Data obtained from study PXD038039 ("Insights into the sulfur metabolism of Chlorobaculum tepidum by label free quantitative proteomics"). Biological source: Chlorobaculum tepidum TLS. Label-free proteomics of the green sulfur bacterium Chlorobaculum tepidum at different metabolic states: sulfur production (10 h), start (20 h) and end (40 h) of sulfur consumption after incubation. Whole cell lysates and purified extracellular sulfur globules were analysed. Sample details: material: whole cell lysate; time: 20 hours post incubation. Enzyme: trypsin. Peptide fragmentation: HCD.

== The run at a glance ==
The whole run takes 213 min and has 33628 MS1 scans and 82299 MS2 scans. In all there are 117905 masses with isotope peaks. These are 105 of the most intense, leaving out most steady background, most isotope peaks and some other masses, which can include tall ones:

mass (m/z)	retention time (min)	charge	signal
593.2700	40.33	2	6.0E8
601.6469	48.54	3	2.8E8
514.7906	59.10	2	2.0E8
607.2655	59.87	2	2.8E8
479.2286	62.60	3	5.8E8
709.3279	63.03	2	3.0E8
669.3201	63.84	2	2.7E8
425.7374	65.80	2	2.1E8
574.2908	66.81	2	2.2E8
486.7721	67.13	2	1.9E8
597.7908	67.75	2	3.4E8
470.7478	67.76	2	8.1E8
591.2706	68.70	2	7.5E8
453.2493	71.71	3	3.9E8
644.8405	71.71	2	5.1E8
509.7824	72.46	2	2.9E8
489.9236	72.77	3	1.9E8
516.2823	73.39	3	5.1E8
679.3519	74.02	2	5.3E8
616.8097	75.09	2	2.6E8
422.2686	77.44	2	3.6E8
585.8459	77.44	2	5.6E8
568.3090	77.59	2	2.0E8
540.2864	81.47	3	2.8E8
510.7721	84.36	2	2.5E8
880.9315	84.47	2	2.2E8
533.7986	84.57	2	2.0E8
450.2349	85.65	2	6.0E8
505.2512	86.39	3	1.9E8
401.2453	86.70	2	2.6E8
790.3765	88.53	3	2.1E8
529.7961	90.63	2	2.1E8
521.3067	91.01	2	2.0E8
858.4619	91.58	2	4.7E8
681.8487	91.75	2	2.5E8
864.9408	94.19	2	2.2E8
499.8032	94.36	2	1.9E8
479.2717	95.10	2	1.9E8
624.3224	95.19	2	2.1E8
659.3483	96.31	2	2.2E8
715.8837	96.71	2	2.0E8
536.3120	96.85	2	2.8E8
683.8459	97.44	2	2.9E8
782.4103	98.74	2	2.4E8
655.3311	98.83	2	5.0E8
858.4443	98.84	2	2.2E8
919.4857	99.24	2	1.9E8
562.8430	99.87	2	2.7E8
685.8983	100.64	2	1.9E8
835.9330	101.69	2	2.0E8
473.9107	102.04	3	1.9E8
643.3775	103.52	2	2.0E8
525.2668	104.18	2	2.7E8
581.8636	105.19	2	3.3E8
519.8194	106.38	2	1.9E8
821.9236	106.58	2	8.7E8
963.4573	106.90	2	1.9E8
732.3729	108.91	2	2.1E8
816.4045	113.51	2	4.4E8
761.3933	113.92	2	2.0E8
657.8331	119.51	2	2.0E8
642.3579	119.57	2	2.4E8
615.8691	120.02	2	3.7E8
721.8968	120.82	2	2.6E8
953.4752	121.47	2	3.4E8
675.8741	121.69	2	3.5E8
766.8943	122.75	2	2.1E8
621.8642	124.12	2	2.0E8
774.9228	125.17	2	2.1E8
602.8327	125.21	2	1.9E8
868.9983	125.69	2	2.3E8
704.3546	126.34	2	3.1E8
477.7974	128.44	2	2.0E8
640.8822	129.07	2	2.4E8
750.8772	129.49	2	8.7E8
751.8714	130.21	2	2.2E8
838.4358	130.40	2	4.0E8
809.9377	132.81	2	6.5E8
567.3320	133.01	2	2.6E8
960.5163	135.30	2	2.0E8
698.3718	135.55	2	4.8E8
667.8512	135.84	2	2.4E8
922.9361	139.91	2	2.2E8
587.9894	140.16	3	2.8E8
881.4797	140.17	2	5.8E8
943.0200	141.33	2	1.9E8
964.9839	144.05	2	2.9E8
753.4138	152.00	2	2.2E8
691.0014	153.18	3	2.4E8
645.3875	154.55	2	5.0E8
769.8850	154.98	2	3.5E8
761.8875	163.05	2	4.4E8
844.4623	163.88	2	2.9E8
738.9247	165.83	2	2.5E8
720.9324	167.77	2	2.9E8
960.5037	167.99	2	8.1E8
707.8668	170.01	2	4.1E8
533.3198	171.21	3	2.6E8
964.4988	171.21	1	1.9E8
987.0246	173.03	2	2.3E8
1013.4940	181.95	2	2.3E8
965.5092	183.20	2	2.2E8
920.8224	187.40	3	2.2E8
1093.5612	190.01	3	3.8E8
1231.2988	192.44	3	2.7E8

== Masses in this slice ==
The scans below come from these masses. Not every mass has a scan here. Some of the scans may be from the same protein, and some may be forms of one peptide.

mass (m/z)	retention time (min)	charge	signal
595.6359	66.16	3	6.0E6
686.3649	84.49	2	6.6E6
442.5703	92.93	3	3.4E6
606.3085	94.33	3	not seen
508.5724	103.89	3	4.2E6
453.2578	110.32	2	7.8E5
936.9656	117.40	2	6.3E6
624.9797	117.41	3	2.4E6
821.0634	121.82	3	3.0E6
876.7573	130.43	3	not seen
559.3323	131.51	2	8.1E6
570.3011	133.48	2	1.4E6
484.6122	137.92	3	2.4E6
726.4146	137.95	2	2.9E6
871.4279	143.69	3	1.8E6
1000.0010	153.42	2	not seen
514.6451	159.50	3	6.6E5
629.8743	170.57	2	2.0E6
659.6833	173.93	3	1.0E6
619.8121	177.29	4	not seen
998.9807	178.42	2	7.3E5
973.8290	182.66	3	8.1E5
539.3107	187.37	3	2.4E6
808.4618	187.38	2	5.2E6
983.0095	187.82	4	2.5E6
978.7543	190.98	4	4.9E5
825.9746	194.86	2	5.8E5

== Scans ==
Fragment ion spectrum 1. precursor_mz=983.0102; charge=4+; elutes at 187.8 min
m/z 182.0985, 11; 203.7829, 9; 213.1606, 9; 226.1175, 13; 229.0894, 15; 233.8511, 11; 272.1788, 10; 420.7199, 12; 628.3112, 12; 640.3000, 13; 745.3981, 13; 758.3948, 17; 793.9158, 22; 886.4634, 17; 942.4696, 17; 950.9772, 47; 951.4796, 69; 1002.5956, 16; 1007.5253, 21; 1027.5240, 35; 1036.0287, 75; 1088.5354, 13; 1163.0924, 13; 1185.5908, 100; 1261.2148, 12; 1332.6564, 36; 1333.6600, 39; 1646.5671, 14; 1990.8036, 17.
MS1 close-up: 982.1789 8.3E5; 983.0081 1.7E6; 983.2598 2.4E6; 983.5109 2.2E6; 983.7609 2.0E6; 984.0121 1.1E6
Shortlist: {"QRPDILAAEAELHAANAEIGVATAALFPSFTLTGSYGR": "90%"}
Protein: ABC-type export system, outer membrane channel protein (CT0554, Q8KEX8)
Peak annotations: y6 640.3000 | b14^2+ 758.3948 | b15^2+ 793.9158 | b17^2+ 886.4634 | b18-NH3^2+ 942.4696 | b18^2+ 950.9772 | b18^2+ M+1 951.4796 | b19^2+ 1007.5253 | b20-NH3^2+ 1027.5240 | b20^2+ 1036.0287 | y10 1088.5354 | b23-NH3^2+ 1163.0924 | y11 1185.5908 | y12 1332.6564 | y12 M+1 1333.6600

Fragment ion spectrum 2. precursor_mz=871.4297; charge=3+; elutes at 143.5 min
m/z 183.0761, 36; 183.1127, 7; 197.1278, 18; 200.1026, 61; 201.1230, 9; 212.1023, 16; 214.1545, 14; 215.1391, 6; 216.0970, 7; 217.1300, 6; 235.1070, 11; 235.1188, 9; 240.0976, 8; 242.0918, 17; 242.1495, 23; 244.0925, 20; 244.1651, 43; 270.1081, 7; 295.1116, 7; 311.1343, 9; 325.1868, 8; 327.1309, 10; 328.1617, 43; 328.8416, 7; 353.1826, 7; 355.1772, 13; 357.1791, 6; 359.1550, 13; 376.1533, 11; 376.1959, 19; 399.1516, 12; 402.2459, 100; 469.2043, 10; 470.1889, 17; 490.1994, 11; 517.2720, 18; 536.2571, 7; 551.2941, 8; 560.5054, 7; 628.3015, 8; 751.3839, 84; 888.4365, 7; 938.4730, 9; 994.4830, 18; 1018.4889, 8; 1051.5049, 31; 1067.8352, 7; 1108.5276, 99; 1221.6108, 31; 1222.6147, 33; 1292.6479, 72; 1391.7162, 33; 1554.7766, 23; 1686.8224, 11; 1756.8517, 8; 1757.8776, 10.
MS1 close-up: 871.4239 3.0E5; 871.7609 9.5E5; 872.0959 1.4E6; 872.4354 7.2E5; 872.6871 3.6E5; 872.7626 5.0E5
Shortlist: {"AQQLQDTAAMYVALGGGWPHDGVAR": "99%"}
Protein: ABC-type export system, outer membrane channel protein (CT0554, Q8KEX8)
Peak annotations: b2-NH3 183.0761 | b2 200.1026 | internal-QL-CO 214.1545 | internal-QD-CO 216.0970 | internal-PH 235.1188 | internal-QL 242.1495 | internal-QD 244.0925 | internal-MY 295.1116 | b3-NH3 311.1343 | b3 328.1617 | internal-LQD 357.1791 | internal-DTAA 359.1550 | y7^2+ 376.1959 | y4 402.2459 | y5 517.2720 | b5-H2O 551.2941 | y7 751.3839 | y9 994.4830 | y10 1051.5049 | y11 1108.5276 | y12 1221.6108 | y12 M+1 1222.6147 | y13 1292.6479 | y14 1391.7162 | y15 1554.7766 | y17 1756.8517

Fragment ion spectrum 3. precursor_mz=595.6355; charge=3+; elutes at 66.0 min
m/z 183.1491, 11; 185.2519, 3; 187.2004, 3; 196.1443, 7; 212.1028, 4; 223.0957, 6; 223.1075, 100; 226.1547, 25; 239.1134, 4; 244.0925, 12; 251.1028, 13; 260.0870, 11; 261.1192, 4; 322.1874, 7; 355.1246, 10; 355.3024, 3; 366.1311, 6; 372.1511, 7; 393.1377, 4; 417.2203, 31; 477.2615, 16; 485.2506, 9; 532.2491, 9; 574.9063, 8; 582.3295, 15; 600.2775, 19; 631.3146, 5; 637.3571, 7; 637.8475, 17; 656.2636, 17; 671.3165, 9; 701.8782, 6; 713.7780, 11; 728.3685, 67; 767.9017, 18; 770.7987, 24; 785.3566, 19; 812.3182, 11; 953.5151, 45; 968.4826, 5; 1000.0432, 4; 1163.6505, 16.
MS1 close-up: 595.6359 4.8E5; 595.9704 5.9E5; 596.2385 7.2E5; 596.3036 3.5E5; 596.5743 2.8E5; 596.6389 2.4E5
Shortlist: {"SYDQQPLPKPVDGGQR": "99%"}
Protein: ABC-type export system, outer membrane channel protein (CT0554, Q8KEX8)
Peak annotations: a2 223.1075 | internal-PK 226.1547 | internal-DQ 244.0925 | b2 251.1028 | b3 366.1311 | internal-DQQ 372.1511 | y4 417.2203 | y9^2+ 477.2615 | y5 532.2491 | y11^2+ 582.3295 | y6 631.3146 | y12-H2O^2+ 637.3571 | y12-NH3^2+ 637.8475 | y13-NH3^2+ 701.8782 | y7 728.3685 | y14^2+ 767.9017 | y9 953.5151 | y11 1163.6505
Apparently also in the isolation window: SGDM(ox)NADYFR (2+, m/z 596.24): b3 260.0870 | y2 322.1874 | y3 485.2506 | y4 600.2775 | y5 671.3165 | y6 785.3566

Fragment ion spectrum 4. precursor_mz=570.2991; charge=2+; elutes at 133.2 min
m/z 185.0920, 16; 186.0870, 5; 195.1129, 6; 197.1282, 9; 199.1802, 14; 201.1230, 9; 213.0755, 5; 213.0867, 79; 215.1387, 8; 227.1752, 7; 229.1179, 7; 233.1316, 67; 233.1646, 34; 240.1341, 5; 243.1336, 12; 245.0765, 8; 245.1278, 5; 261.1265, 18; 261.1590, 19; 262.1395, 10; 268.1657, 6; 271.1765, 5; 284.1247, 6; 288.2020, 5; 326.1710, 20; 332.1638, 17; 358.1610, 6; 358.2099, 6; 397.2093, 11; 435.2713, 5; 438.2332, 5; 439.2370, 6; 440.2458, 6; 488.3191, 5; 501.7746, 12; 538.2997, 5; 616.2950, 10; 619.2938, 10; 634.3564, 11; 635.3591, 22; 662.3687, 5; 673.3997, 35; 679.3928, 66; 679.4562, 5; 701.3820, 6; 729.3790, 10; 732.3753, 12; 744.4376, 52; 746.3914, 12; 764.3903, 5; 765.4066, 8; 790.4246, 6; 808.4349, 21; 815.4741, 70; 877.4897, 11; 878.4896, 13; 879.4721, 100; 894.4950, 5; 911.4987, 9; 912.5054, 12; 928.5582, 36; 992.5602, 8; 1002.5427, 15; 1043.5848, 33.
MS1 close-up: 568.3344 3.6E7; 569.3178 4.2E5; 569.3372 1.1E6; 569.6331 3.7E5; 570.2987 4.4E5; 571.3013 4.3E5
Shortlist: {"M(ox)IAEPFLFR": "98%"}
Protein: HD/PDEase domain-containing protein (CT1906, Q8KB83)
Peak annotations: b2-CH4SO 197.1282 | a2 233.1316 | b2 261.1265 | b3-CH4SO 268.1657 | b3 332.1638 | internal-PFL 358.2099 | b4-CH4SO 397.2093 | y3 435.2713 | precursor-CH4SO^2+ 538.2997 | y5-NH3 662.3687 | y5 679.3928 | y6-H2O 790.4246 | y6 808.4349 | y7 879.4721 | y8 992.5602
Apparently also in the isolation window: KVEDSGIVFIDEIDK (3+, m/z 569.63): y2 262.1395 | b6 616.2950 | y5 619.2938 | b7 729.3790 | y6 732.3753

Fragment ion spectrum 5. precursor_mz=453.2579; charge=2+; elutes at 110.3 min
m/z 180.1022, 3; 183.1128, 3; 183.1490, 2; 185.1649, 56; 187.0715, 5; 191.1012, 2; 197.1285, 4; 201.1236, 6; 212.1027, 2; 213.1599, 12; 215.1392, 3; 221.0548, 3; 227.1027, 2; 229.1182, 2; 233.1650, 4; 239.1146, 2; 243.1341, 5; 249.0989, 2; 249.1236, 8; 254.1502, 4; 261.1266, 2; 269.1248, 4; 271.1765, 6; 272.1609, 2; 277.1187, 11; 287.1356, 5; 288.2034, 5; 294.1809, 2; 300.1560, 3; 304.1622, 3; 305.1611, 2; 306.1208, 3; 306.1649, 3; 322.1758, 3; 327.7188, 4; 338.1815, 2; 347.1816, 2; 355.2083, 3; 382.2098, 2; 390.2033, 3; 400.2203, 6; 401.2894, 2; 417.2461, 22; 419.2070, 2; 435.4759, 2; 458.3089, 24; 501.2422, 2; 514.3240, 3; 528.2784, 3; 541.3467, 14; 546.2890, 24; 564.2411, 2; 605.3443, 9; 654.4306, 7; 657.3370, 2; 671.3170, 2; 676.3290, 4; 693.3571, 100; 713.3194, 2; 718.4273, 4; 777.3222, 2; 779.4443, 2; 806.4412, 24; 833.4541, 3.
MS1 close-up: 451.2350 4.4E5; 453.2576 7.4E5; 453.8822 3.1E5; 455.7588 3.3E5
Shortlist: {"VLFELER": "99%"}
Protein: HD/PDEase domain-containing protein (CT1906, Q8KB83)
Peak annotations: a2 185.1649 | b2 213.1599 | internal-EL-CO 215.1392 | internal-EL 243.1341 | internal-FE-CO 249.1236 | internal-FE 277.1187 | y2-NH3 287.1356 | y2 304.1622 | y5^2+ 347.1816 | internal-LFE 390.2033 | y3-NH3 400.2203 | y3 417.2461 | y4-H2O 528.2784 | y4 546.2890 | y5-NH3 676.3290 | y5 693.3571 | y6 806.4412

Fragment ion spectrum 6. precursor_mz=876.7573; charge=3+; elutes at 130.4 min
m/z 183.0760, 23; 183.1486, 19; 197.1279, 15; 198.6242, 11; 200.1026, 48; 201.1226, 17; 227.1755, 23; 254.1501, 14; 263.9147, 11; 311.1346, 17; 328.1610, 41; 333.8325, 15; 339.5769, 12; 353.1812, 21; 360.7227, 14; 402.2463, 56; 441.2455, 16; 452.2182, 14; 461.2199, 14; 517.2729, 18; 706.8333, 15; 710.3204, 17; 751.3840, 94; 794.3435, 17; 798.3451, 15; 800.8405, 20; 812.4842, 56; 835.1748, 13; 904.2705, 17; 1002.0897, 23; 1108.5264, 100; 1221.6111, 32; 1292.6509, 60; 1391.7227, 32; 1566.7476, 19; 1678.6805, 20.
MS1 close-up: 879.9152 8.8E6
Compared with scan 2, this peptide measures about 15.98 Da heavier. Recurring here: that scan's b3, y4, y5, y7, y11, y12, y13 and y14.
Shortlist: {"AQQLQDTAAM(ox)YVALGGGWPHDGVAR": "90%"}
Protein: ABC-type export system, outer membrane channel protein (CT0554, Q8KEX8)
Peak annotations: b2-NH3 183.0760 | b2 200.1026 | b3-NH3 311.1346 | b3 328.1610 | y4 402.2463 | b4 441.2455 | y5 517.2729 | y7 751.3840 | y11 1108.5264 | y12 1221.6111 | y13 1292.6509 | y14 1391.7227

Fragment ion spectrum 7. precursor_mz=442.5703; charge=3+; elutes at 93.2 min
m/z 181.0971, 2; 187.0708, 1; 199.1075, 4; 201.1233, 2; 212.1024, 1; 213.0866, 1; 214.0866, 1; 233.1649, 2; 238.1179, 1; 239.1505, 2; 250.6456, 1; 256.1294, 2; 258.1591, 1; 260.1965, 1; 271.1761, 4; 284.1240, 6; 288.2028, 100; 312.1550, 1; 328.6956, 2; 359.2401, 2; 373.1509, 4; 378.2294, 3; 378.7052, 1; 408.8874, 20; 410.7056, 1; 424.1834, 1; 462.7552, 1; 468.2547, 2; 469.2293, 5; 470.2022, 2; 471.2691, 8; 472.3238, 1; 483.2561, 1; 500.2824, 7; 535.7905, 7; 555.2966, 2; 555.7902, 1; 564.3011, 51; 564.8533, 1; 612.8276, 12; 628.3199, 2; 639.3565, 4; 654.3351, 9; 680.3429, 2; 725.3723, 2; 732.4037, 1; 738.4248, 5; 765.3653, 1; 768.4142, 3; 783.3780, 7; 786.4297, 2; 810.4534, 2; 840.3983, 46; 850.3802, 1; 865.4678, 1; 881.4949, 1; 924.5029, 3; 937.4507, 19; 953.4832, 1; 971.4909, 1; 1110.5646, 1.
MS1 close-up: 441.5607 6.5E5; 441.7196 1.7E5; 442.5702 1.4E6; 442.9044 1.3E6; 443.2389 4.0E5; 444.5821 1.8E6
Shortlist: {"TPGEWVRPDLR": "99%"}
Protein: ABC-type export system, outer membrane channel protein (CT0554, Q8KEX8)
Peak annotations: b2-H2O 181.0971 | internal-GE 187.0708 | b2 199.1075 | internal-PD 213.0866 | b3-H2O 238.1179 | y4^2+ 250.6456 | b3 256.1294 | y2-NH3 271.1761 | internal-PGE 284.1240 | y2 288.2028 | y5^2+ 328.6956 | internal-GEW 373.1509 | y6^2+ 378.2294 | y10^3+ 408.8874 | y7-NH3^2+ 462.7552 | internal-VRPD 468.2547 | internal-PGEW 470.2022 | y7^2+ 471.2691 | y4-NH3 483.2561 | y4 500.2824 | y8^2+ 535.7905 | y9-H2O^2+ 555.2966 | y9-NH3^2+ 555.7902 | y9^2+ 564.3011 | y10^2+ 612.8276 | y5-NH3 639.3565 | internal-PGEWVR 725.3723 | y6-NH3 738.4248 | y7-NH3 924.5029 | y9-NH3 1110.5646

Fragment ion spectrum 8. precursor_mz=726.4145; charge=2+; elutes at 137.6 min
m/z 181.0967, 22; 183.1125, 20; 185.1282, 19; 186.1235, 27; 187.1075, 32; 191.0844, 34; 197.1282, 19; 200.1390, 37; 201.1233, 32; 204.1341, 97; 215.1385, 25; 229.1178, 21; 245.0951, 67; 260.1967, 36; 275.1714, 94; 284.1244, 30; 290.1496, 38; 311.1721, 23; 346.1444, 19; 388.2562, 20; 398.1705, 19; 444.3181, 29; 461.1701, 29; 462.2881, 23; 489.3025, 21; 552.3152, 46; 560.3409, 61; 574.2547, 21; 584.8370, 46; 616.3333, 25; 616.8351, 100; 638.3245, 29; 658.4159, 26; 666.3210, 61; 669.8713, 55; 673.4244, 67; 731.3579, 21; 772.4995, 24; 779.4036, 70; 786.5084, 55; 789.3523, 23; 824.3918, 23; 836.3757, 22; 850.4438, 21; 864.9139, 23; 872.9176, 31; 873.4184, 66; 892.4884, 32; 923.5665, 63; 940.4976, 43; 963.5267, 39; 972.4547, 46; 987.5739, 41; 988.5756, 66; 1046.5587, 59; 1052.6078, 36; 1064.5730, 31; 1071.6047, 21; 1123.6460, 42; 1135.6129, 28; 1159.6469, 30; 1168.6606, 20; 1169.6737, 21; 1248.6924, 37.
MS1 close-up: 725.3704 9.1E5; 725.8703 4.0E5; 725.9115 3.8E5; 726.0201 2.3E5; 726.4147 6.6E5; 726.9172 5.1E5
Shortlist: {"LSQAEHLLATLAGK": "99%"}
Protein: ABC-type export system, outer membrane channel protein (CT0554, Q8KEX8)
Peak annotations: b2-H2O 183.1125 | internal-LA 185.1282 | y2-H2O 186.1235 | y2-NH3 187.1075 | internal-TL-H2O 197.1282 | b2 201.1233 | y2 204.1341 | internal-TL 215.1385 | y3 275.1714 | b3-H2O 311.1721 | y4 388.2562 | y9^2+ 462.2881 | y5 489.3025 | y6 560.3409 | b12-NH3^2+ 616.3333 | a6 638.3245 | b6 666.3210 | y13^2+ 669.8713 | y7 673.4244 | b7 779.4036 | y8 786.5084 | b8 892.4884 | y9 923.5665 | b9 963.5267 | b10-H2O 1046.5587 | y10 1052.6078 | b10 1064.5730 | y11 1123.6460 | b11-H2O 1159.6469 | b12 1248.6924

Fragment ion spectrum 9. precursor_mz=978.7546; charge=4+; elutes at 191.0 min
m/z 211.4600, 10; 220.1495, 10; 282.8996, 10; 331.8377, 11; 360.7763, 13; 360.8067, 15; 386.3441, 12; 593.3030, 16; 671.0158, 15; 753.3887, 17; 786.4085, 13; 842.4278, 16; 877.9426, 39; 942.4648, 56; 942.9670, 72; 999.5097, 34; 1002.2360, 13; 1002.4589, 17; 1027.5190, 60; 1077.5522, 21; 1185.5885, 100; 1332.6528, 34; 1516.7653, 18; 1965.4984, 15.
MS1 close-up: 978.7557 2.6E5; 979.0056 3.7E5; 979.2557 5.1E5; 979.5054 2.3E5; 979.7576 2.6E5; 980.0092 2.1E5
Compared with scan 1, the neutral mass is about 17.02 Da lighter. Recurring here: scan 1's y11 and y12. Shifted by that mass, divided by the ion's charge: that scan's b17^2+ to 877.9426, b18^2+ to 942.4648, b20^2+ to 1027.5190.
Shortlist: {"(pyro)-QRPDILAAEAELHAANAEIGVATAALFPSFTLTGSYGR": "60%"}
Protein: ABC-type export system, outer membrane channel protein (CT0554, Q8KEX8), if the peptide is right
Peak annotations: b5 593.3030 | y7 753.3887 | b16^2+ 842.4278 | b17^2+ 877.9426 | b18^2+ 942.4648 | b18^2+ M+1 942.9670 | b20^2+ 1027.5190 | y11 1185.5885 | y12 1332.6528 | y14 1516.7653

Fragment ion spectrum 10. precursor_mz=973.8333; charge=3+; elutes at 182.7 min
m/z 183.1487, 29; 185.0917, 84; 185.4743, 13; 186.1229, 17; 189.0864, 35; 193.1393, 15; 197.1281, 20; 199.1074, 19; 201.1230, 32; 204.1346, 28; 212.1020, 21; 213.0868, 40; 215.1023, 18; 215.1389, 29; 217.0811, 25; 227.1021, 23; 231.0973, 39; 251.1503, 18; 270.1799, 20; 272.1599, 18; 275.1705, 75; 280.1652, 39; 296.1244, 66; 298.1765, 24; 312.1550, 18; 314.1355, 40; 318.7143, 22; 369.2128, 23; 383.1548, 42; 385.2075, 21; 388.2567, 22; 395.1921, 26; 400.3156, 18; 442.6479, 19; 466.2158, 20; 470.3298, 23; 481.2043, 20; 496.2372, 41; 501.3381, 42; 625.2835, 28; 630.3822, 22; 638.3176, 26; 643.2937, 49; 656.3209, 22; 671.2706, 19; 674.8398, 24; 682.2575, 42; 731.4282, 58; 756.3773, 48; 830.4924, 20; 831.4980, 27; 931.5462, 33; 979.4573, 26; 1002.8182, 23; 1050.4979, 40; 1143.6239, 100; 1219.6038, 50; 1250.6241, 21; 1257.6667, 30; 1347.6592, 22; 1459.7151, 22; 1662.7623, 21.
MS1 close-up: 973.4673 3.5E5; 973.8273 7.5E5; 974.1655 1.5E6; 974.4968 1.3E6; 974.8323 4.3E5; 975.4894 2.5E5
Shortlist: {"DTPSIAAILHDDWQVNPDTVTEIIAGK": "99%"}
Protein: HD/PDEase domain-containing protein (CT1906, Q8KB83)
Peak annotations: y2-H2O 186.1229 | a2 189.0864 | y2 204.1346 | b2 217.0811 | internal-SIA 272.1599 | y3 275.1705 | internal-PSI-H2O 280.1652 | b3-H2O 296.1244 | internal-PSI 298.1765 | b3 314.1355 | internal-PSIA 369.2128 | b4-H2O 383.1548 | y4 388.2567 | internal-LHDD 481.2043 | b5-H2O 496.2372 | y5 501.3381 | y6 630.3822 | b7-H2O 638.3176 | internal-PDTVTE 643.2937 | b7 656.3209 | y7 731.4282 | y8 830.4924 | y9 931.5462 | y11 1143.6239 | y12 1257.6667

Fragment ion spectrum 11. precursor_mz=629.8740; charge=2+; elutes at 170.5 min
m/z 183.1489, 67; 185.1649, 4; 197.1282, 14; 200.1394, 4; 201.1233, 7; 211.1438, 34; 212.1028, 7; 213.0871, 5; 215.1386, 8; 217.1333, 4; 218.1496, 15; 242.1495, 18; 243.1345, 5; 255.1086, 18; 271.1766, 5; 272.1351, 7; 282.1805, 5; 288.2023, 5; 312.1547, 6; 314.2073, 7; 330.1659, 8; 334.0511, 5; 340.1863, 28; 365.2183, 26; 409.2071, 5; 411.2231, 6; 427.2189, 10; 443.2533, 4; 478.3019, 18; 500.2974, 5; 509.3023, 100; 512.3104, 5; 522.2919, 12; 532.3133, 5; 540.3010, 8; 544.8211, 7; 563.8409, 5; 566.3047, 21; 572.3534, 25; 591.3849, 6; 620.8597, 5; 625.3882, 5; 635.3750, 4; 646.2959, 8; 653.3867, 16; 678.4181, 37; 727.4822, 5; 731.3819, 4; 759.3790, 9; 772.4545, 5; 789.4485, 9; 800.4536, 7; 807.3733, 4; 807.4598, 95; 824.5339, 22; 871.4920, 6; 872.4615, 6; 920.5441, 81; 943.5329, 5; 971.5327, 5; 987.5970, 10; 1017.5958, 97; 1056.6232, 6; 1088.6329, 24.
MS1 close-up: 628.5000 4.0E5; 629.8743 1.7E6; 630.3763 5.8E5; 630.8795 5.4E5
Shortlist: {"GIAPLESLLFAK": "99%"}
Protein: HD/PDEase domain-containing protein (CT1906, Q8KB83)
Peak annotations: internal-PL-CO 183.1489 | y2-H2O 200.1394 | y2-NH3 201.1233 | internal-PL 211.1438 | internal-LE-CO 215.1386 | y2 218.1496 | b3 242.1495 | internal-LE 243.1345 | internal-IAP 282.1805 | internal-LES-H2O 312.1547 | internal-SLL 314.2073 | internal-LES 330.1659 | internal-PLE 340.1863 | y3 365.2183 | internal-APLE 411.2231 | internal-PLES 427.2189 | y4 478.3019 | y9-H2O^2+ 500.2974 | y9^2+ 509.3023 | internal-PLESL 540.3010 | y10^2+ 544.8211 | y5 591.3849 | internal-PLESLL 653.3867 | y6 678.4181 | y7-H2O 789.4485 | y7 807.4598 | y8 920.5441 | y9 1017.5958 | y10 1088.6329

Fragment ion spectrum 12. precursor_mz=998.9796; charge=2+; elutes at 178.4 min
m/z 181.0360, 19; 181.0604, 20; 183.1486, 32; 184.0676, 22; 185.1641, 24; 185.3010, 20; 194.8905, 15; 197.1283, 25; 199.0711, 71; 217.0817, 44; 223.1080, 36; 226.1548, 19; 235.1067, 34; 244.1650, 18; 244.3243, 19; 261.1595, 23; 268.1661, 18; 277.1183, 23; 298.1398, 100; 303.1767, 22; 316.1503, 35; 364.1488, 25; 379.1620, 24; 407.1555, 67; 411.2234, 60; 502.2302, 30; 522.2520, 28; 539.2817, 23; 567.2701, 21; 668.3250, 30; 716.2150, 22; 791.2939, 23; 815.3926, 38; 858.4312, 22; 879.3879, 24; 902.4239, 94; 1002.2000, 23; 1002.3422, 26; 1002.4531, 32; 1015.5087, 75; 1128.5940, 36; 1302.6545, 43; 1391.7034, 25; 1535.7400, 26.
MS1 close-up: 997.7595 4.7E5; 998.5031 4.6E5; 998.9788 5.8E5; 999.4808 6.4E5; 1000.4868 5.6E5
Shortlist: {"ESVFGSDFILSFEQYTK": "99%"}
Protein: HD/PDEase domain-containing protein (CT1906, Q8KB83)
Peak annotations: b2-H2O 199.0711 | b2 217.0817 | internal-SF 235.1067 | internal-FI 261.1595 | internal-FE 277.1183 | b3-H2O 298.1398 | b3 316.1503 | internal-SFE 364.1488 | internal-FGSD 407.1555 | y3 411.2234 | b5-H2O 502.2302 | y4-NH3 522.2520 | y4 539.2817 | y5 668.3250 | y6 815.3926 | y7 902.4239 | y8 1015.5087 | y9 1128.5940

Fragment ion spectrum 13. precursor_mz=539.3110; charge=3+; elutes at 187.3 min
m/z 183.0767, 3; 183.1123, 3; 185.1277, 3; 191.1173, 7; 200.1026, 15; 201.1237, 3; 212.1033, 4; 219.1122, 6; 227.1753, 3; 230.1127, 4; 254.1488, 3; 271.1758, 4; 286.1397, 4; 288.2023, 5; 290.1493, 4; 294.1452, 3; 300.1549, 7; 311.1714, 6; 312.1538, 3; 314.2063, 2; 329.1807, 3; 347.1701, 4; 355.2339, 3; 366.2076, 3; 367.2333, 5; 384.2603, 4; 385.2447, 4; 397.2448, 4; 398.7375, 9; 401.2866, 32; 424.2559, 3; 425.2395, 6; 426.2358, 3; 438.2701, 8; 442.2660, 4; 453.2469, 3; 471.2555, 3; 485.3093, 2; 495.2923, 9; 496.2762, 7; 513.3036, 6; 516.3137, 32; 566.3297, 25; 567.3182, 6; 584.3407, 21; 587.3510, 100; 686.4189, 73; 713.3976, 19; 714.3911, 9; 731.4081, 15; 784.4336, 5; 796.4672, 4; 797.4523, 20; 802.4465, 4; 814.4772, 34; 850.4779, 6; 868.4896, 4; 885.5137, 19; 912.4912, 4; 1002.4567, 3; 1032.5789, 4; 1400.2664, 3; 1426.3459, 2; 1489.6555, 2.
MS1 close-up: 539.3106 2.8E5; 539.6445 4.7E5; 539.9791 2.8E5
Shortlist: {"QTVLAAFAQVADLIR": "99%"}
Protein: ABC-type export system, outer membrane channel protein (CT0554, Q8KEX8)
Peak annotations: internal-TV-H2O 183.1123 | internal-LA 185.1277 | internal-AF-CO 191.1173 | internal-AQ 200.1026 | internal-TV 201.1237 | b2-H2O 212.1033 | internal-AF 219.1122 | internal-LI 227.1753 | b2 230.1127 | y2-NH3 271.1758 | internal-VAD 286.1397 | y2 288.2023 | internal-AAF 290.1493 | internal-ADL 300.1549 | b3-H2O 311.1714 | b3-NH3 312.1538 | internal-TVL 314.2063 | b3 329.1807 | internal-FAQ 347.1701 | internal-VLAA 355.2339 | y3-NH3 384.2603 | internal-TVLA 385.2447 | y7-H2O^2+ 398.7375 | y3 401.2866 | b4-H2O 424.2559 | b4-NH3 425.2395 | b4 442.2660 | a5 485.3093 | b5-H2O 495.2923 | b5-NH3 496.2762 | b5 513.3036 | y4 516.3137 | b6-H2O 566.3297 | b6-NH3 567.3182 | b6 584.3407 | y5 587.3510 | y6 686.4189 | b7-H2O 713.3976 | b7 731.4081 | b8-H2O 784.4336 | y7-H2O 796.4672 | y7-NH3 797.4523 | b8 802.4465 | y7 814.4772 | y8-NH3 868.4896 | y8 885.5137 | b9-H2O 912.4912 | y9 1032.5789

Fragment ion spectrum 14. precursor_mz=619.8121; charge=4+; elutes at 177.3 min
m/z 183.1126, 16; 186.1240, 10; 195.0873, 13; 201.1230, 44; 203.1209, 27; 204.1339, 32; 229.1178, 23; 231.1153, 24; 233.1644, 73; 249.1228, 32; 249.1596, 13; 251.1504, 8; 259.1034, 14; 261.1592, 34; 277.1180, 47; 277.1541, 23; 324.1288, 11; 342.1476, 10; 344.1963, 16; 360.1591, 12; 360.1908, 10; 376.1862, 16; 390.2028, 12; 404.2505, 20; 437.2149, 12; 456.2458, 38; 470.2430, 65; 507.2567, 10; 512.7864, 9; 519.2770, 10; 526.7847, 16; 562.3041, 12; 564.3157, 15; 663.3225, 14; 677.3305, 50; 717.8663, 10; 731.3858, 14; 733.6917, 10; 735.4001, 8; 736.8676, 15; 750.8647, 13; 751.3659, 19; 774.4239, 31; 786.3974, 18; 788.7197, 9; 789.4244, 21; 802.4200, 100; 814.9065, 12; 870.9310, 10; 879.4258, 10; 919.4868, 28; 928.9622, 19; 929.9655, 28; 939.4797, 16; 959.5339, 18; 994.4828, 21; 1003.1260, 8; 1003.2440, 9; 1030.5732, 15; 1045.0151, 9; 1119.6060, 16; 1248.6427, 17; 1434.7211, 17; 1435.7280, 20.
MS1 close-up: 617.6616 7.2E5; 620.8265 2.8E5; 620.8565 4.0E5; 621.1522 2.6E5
Shortlist: {"IFEVMVEGHWETVGMLVDSLGK": "75%"}
Peak annotations: y2-H2O 186.1240 | y2 204.1339 | a2 233.1644 | b2 261.1592 | internal-EGH 324.1288 | internal-EVM-H2O 342.1476 | internal-EVM 360.1591 | internal-FEV 376.1862 | b3 390.2028 | y4 404.2505 | y5 519.2770 | y18^3+ 663.3225 | y13^2+ 717.8663 | y14^2+ 786.3974 | y15^2+ 814.9065 | y16^2+ 879.4258 | y9 919.4868 | y17^2+ 928.9622 | y18^2+ 994.4828 | y11 1119.6060 | y12 1248.6427 | y13 1434.7211 | y13 M+1 1435.7280

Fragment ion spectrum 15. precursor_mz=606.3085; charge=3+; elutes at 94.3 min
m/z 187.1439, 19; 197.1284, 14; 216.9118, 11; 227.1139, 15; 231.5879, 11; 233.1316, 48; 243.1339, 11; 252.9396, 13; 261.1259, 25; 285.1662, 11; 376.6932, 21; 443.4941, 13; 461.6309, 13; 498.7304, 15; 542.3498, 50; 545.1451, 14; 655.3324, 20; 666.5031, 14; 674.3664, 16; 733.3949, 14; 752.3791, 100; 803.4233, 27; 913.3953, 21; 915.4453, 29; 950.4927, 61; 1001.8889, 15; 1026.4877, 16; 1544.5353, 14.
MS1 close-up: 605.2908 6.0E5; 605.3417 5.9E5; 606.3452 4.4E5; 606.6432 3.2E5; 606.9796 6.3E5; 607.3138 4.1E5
Shortlist: {"QLSFAQQVYPGANHTR": "60%"}
Protein: HD/PDEase domain-containing protein (CT1906, Q8KB83), if the peptide is right
Peak annotations: y7^2+ 376.6932 | y6 655.3324 | y7 752.3791 | y8 915.4453

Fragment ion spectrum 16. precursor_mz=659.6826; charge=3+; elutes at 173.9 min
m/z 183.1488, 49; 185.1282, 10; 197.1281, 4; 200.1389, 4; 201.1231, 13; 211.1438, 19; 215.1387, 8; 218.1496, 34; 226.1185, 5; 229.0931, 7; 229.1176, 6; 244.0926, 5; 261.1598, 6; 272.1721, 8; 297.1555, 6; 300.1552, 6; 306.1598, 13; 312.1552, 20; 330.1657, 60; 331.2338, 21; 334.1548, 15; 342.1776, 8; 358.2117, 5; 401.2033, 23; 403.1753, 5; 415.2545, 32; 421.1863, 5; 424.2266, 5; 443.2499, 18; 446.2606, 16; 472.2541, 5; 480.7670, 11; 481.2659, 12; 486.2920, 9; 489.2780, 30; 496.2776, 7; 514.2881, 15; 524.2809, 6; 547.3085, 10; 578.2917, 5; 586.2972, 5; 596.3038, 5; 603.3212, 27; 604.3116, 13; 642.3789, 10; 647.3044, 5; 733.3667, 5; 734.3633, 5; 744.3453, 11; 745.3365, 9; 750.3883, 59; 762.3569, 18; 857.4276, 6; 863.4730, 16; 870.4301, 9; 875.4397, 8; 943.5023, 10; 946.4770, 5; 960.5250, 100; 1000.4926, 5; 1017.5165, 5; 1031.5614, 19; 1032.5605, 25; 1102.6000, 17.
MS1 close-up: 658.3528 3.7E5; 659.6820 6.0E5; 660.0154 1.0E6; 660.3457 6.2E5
Shortlist: {"FWSIGGNIAAPIFNGGSLR": "99%"}
Protein: ABC-type export system, outer membrane channel protein (CT0554, Q8KEX8)
Peak annotations: internal-PI-CO 183.1488 | internal-IA 185.1282 | internal-SI 201.1231 | internal-PI 211.1438 | internal-GGN 229.0931 | internal-IF 261.1598 | a2 306.1598 | b2 334.1548 | internal-IGGN 342.1776 | y3-NH3 358.2117 | b3-H2O 403.1753 | b3 421.1863 | y5-NH3 472.2541 | y9^2+ 480.7670 | y9^2+ M+1 481.2659 | y5 489.2780 | y6-NH3 586.2972 | y6 603.3212 | y7-NH3 733.3667 | a7 734.3633 | b7-H2O 744.3453 | b7-NH3 745.3365 | y7 750.3883 | b7 762.3569 | b8-H2O 857.4276 | y8 863.4730 | b8 875.4397 | y9-NH3 943.5023 | b9 946.4770 | y9 960.5250 | b10-NH3 1000.4926 | b10 1017.5165 | y10 1031.5614 | y10 M+1 1032.5605 | y11 1102.6000

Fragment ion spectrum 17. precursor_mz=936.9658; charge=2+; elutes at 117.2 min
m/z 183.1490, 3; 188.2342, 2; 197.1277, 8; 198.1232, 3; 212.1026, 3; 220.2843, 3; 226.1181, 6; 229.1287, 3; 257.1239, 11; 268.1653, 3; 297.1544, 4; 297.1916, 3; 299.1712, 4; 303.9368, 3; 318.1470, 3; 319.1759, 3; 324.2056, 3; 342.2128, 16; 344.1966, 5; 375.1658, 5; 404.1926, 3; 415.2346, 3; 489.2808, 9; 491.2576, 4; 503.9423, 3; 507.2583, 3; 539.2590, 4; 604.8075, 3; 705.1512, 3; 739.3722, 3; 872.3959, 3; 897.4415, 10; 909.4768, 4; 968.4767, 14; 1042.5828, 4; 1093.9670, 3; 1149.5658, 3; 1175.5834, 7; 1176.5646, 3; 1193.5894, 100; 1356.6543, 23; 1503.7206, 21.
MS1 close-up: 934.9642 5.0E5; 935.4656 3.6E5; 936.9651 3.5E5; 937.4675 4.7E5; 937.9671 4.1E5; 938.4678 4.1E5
Shortlist: {"AGAGIFYPQASATFSQTR": "90%"}
Protein: ABC-type export system, outer membrane channel protein (CT0554, Q8KEX8)
Peak annotations: internal-PQ-CO 198.1232 | internal-PQ 226.1181 | a4 229.1287 | b4 257.1239 | internal-PQA 297.1544 | internal-GAGI 299.1712 | y4 491.2576 | y6 739.3722 | y8 897.4415 | y9 968.4767 | y11-H2O 1175.5834 | y11-NH3 1176.5646 | y11 1193.5894 | y12 1356.6543 | y13 1503.7206

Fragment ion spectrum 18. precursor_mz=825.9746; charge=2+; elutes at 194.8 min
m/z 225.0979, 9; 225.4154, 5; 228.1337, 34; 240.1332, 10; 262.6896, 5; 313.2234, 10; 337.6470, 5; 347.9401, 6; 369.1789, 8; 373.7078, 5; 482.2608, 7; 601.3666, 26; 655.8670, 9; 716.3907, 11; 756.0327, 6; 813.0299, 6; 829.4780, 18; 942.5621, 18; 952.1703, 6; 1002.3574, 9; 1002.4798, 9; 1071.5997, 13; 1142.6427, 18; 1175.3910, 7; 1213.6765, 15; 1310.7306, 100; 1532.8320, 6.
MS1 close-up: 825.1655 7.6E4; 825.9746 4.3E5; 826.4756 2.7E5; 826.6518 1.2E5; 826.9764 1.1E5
Shortlist: {"GLGLPAAELLDAILER": "99%"}
Protein: HD/PDEase domain-containing protein (CT1906, Q8KB83)
Peak annotations: b3 228.1337 | internal-PAA 240.1332 | internal-PAAE 369.1789 | internal-PAAEL 482.2608 | y5 601.3666 | y12^2+ 655.8670 | y6 716.3907 | y7 829.4780 | y8 942.5621 | y9 1071.5997 | y10 1142.6427 | y11 1213.6765 | y12 1310.7306

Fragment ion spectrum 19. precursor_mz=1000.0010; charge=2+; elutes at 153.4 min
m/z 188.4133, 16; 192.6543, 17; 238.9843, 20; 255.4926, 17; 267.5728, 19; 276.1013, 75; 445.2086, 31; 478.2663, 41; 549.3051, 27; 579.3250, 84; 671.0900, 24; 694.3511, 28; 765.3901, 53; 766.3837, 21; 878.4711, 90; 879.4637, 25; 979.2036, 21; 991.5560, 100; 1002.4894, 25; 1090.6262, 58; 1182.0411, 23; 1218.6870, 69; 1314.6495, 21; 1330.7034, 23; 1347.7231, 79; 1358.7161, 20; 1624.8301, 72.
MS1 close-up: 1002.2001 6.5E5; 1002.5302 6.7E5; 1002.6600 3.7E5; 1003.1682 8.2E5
Shortlist: {"AGM(ox)VNYEQVILADIQYR": "99%"}
Protein: ABC-type export system, outer membrane channel protein (CT0554, Q8KEX8)
Peak annotations: b3 276.1013 | y4 579.3250 | y5 694.3511 | y6 765.3901 | y7 878.4711 | y8 991.5560 | y9 1090.6262 | y10 1218.6870 | y11-NH3 1330.7034 | y11 1347.7231 | y13 1624.8301

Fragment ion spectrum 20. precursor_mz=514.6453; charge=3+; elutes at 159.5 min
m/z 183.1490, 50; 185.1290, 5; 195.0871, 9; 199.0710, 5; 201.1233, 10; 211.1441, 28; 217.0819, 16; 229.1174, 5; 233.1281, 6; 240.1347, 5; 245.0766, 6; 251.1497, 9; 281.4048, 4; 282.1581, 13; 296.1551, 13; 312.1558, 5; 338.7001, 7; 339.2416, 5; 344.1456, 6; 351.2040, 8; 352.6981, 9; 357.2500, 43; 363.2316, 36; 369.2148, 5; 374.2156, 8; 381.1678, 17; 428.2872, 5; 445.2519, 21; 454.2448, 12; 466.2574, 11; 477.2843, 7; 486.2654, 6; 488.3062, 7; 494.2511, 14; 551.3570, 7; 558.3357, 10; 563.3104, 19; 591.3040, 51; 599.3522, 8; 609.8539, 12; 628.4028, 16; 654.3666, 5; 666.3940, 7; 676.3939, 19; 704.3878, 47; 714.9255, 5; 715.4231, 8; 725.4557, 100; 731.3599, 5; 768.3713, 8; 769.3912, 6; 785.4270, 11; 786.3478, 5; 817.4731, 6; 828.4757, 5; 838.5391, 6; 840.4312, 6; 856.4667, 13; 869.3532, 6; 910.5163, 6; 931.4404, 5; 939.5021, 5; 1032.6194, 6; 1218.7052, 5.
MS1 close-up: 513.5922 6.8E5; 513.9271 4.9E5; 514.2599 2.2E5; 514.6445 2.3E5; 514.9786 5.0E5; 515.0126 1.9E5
Shortlist: {"IPIWGHIPLSAPLK": "99%"}
Protein: HD/PDEase domain-containing protein (CT1906, Q8KB83)
Peak annotations: a2 183.1490 | internal-GH 195.0871 | internal-LS 201.1233 | b2 211.1441 | internal-HI 251.1497 | y3-H2O 339.2416 | b6^2+ 352.6981 | y3 357.2500 | y7^2+ 363.2316 | internal-PLSA 369.2148 | internal-WGH 381.1678 | y4 428.2872 | internal-PIWG 454.2448 | y9^2+ 488.3062 | internal-IWGH 494.2511 | internal-PIWGH 591.3040 | y11^2+ 609.8539 | y6 628.4028 | y12^2+ 666.3940 | a6 676.3939 | b6 704.3878 | y13^2+ 714.9255 | y13^2+ M+1 715.4231 | y7 725.4557 | b7 817.4731 | y8 838.5391 | y10 1032.6194 | y11 1218.7052

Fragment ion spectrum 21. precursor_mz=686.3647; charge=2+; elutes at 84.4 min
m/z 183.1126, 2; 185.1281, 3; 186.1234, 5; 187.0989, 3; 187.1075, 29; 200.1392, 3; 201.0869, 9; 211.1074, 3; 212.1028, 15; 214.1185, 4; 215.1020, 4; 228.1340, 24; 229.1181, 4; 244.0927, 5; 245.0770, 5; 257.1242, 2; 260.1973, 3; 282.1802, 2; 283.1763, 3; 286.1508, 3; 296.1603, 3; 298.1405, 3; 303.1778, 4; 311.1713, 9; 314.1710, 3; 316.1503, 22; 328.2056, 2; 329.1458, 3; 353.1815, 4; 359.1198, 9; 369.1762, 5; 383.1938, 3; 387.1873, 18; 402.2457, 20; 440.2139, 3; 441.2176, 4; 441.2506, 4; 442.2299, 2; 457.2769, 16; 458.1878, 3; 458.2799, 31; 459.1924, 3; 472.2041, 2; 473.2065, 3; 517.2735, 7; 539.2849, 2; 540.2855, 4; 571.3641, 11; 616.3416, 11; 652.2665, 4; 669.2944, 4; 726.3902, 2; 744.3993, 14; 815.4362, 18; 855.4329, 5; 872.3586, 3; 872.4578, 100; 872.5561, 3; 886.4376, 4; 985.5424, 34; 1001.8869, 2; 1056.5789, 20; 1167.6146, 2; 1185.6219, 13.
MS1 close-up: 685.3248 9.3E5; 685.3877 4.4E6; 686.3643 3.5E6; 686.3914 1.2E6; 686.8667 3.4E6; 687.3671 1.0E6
Shortlist: {"SVEALGAQVDVQR": "99%"}
Protein: ABC-type export system, outer membrane channel protein (CT0554, Q8KEX8)
Peak annotations: internal-AL 185.1281 | b2 187.1075 | internal-QV-CO 200.1392 | internal-EA 201.0869 | internal-VE-H2O 211.1074 | internal-VD 215.1020 | internal-QV 228.1340 | internal-VE 229.1181 | internal-GAQ 257.1242 | y2-NH3 286.1508 | internal-EAL-H2O 296.1603 | b3-H2O 298.1405 | y2 303.1778 | internal-EAL 314.1710 | b3 316.1503 | b4-H2O 369.1762 | b4 387.1873 | y3 402.2457 | internal-QVDV 442.2299 | y4 517.2735 | b6-H2O 539.2849 | y5 616.3416 | y6-H2O 726.3902 | y6 744.3993 | y7 815.4362 | y8-NH3 855.4329 | y8 872.4578 | y9 985.5424 | y10 1056.5789 | y11-H2O 1167.6146 | y11 1185.6219

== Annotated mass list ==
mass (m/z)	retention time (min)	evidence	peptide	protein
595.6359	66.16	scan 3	SYDQQPLPKPVDGGQR	ABC-type export system, outer membrane channel protein (Q8KEX8)
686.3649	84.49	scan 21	SVEALGAQVDVQR	ABC-type export system, outer membrane channel protein (Q8KEX8)
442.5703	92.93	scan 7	TPGEWVRPDLR	ABC-type export system, outer membrane channel protein (Q8KEX8)
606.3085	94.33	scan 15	QLSFAQQVYPGANHTR (uncertain)	HD/PDEase domain-containing protein (Q8KB83), if the peptide is right
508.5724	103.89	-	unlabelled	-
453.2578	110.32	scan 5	VLFELER	HD/PDEase domain-containing protein (Q8KB83)
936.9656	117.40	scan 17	AGAGIFYPQASATFSQTR	ABC-type export system, outer membrane channel protein (Q8KEX8)
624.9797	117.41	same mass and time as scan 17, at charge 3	AGAGIFYPQASATFSQTR	ABC-type export system, outer membrane channel protein (Q8KEX8)
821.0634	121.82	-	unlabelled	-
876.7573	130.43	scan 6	AQQLQDTAAM(ox)YVALGGGWPHDGVAR	ABC-type export system, outer membrane channel protein (Q8KEX8)
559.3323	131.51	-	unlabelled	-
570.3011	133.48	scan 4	M(ox)IAEPFLFR	HD/PDEase domain-containing protein (Q8KB83)
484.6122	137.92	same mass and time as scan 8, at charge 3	LSQAEHLLATLAGK	ABC-type export system, outer membrane channel protein (Q8KEX8)
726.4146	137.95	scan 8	LSQAEHLLATLAGK	ABC-type export system, outer membrane channel protein (Q8KEX8)
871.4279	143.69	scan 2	AQQLQDTAAMYVALGGGWPHDGVAR	ABC-type export system, outer membrane channel protein (Q8KEX8)
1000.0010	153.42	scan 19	AGM(ox)VNYEQVILADIQYR	ABC-type export system, outer membrane channel protein (Q8KEX8)
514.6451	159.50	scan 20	IPIWGHIPLSAPLK	HD/PDEase domain-containing protein (Q8KB83)
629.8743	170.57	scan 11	GIAPLESLLFAK	HD/PDEase domain-containing protein (Q8KB83)
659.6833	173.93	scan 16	FWSIGGNIAAPIFNGGSLR	ABC-type export system, outer membrane channel protein (Q8KEX8)
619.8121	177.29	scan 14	IFEVMVEGHWETVGMLVDSLGK (uncertain)	-
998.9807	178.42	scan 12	ESVFGSDFILSFEQYTK	HD/PDEase domain-containing protein (Q8KB83)
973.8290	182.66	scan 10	DTPSIAAILHDDWQVNPDTVTEIIAGK	HD/PDEase domain-containing protein (Q8KB83)
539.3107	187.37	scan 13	QTVLAAFAQVADLIR	ABC-type export system, outer membrane channel protein (Q8KEX8)
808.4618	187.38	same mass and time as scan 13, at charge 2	QTVLAAFAQVADLIR	ABC-type export system, outer membrane channel protein (Q8KEX8)
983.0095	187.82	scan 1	QRPDILAAEAELHAANAEIGVATAALFPSFTLTGSYGR	ABC-type export system, outer membrane channel protein (Q8KEX8)
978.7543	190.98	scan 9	(pyro)-QRPDILAAEAELHAANAEIGVATAALFPSFTLTGSYGR (uncertain)	ABC-type export system, outer membrane channel protein (Q8KEX8), if the peptide is right
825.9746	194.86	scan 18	GLGLPAAELLDAILER	HD/PDEase domain-containing protein (Q8KB83)

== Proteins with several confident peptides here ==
- Scans 1, 2, 3, 6, 7, 8, 13, 16, 17, 19 and 21: 10 peptides of ABC-type export system, outer membrane channel protein (CT0554, Q8KEX8). These scans cover residues 53-68, 118-135, 172-184, 264-288, 309-346, 361-379, 398-412, 444-460 and 471-495 of its 500 residues. Scan 9 may belong here too.
- Scans 4, 5, 10, 11, 12, 18 and 20: 7 peptides of HD/PDEase domain-containing protein (CT1906, Q8KB83). These scans cover residues 1-9, 17-30, 151-177, 236-247, 297-303, 307-322 and 427-443 of its 470 residues. Scan 15 may belong here too.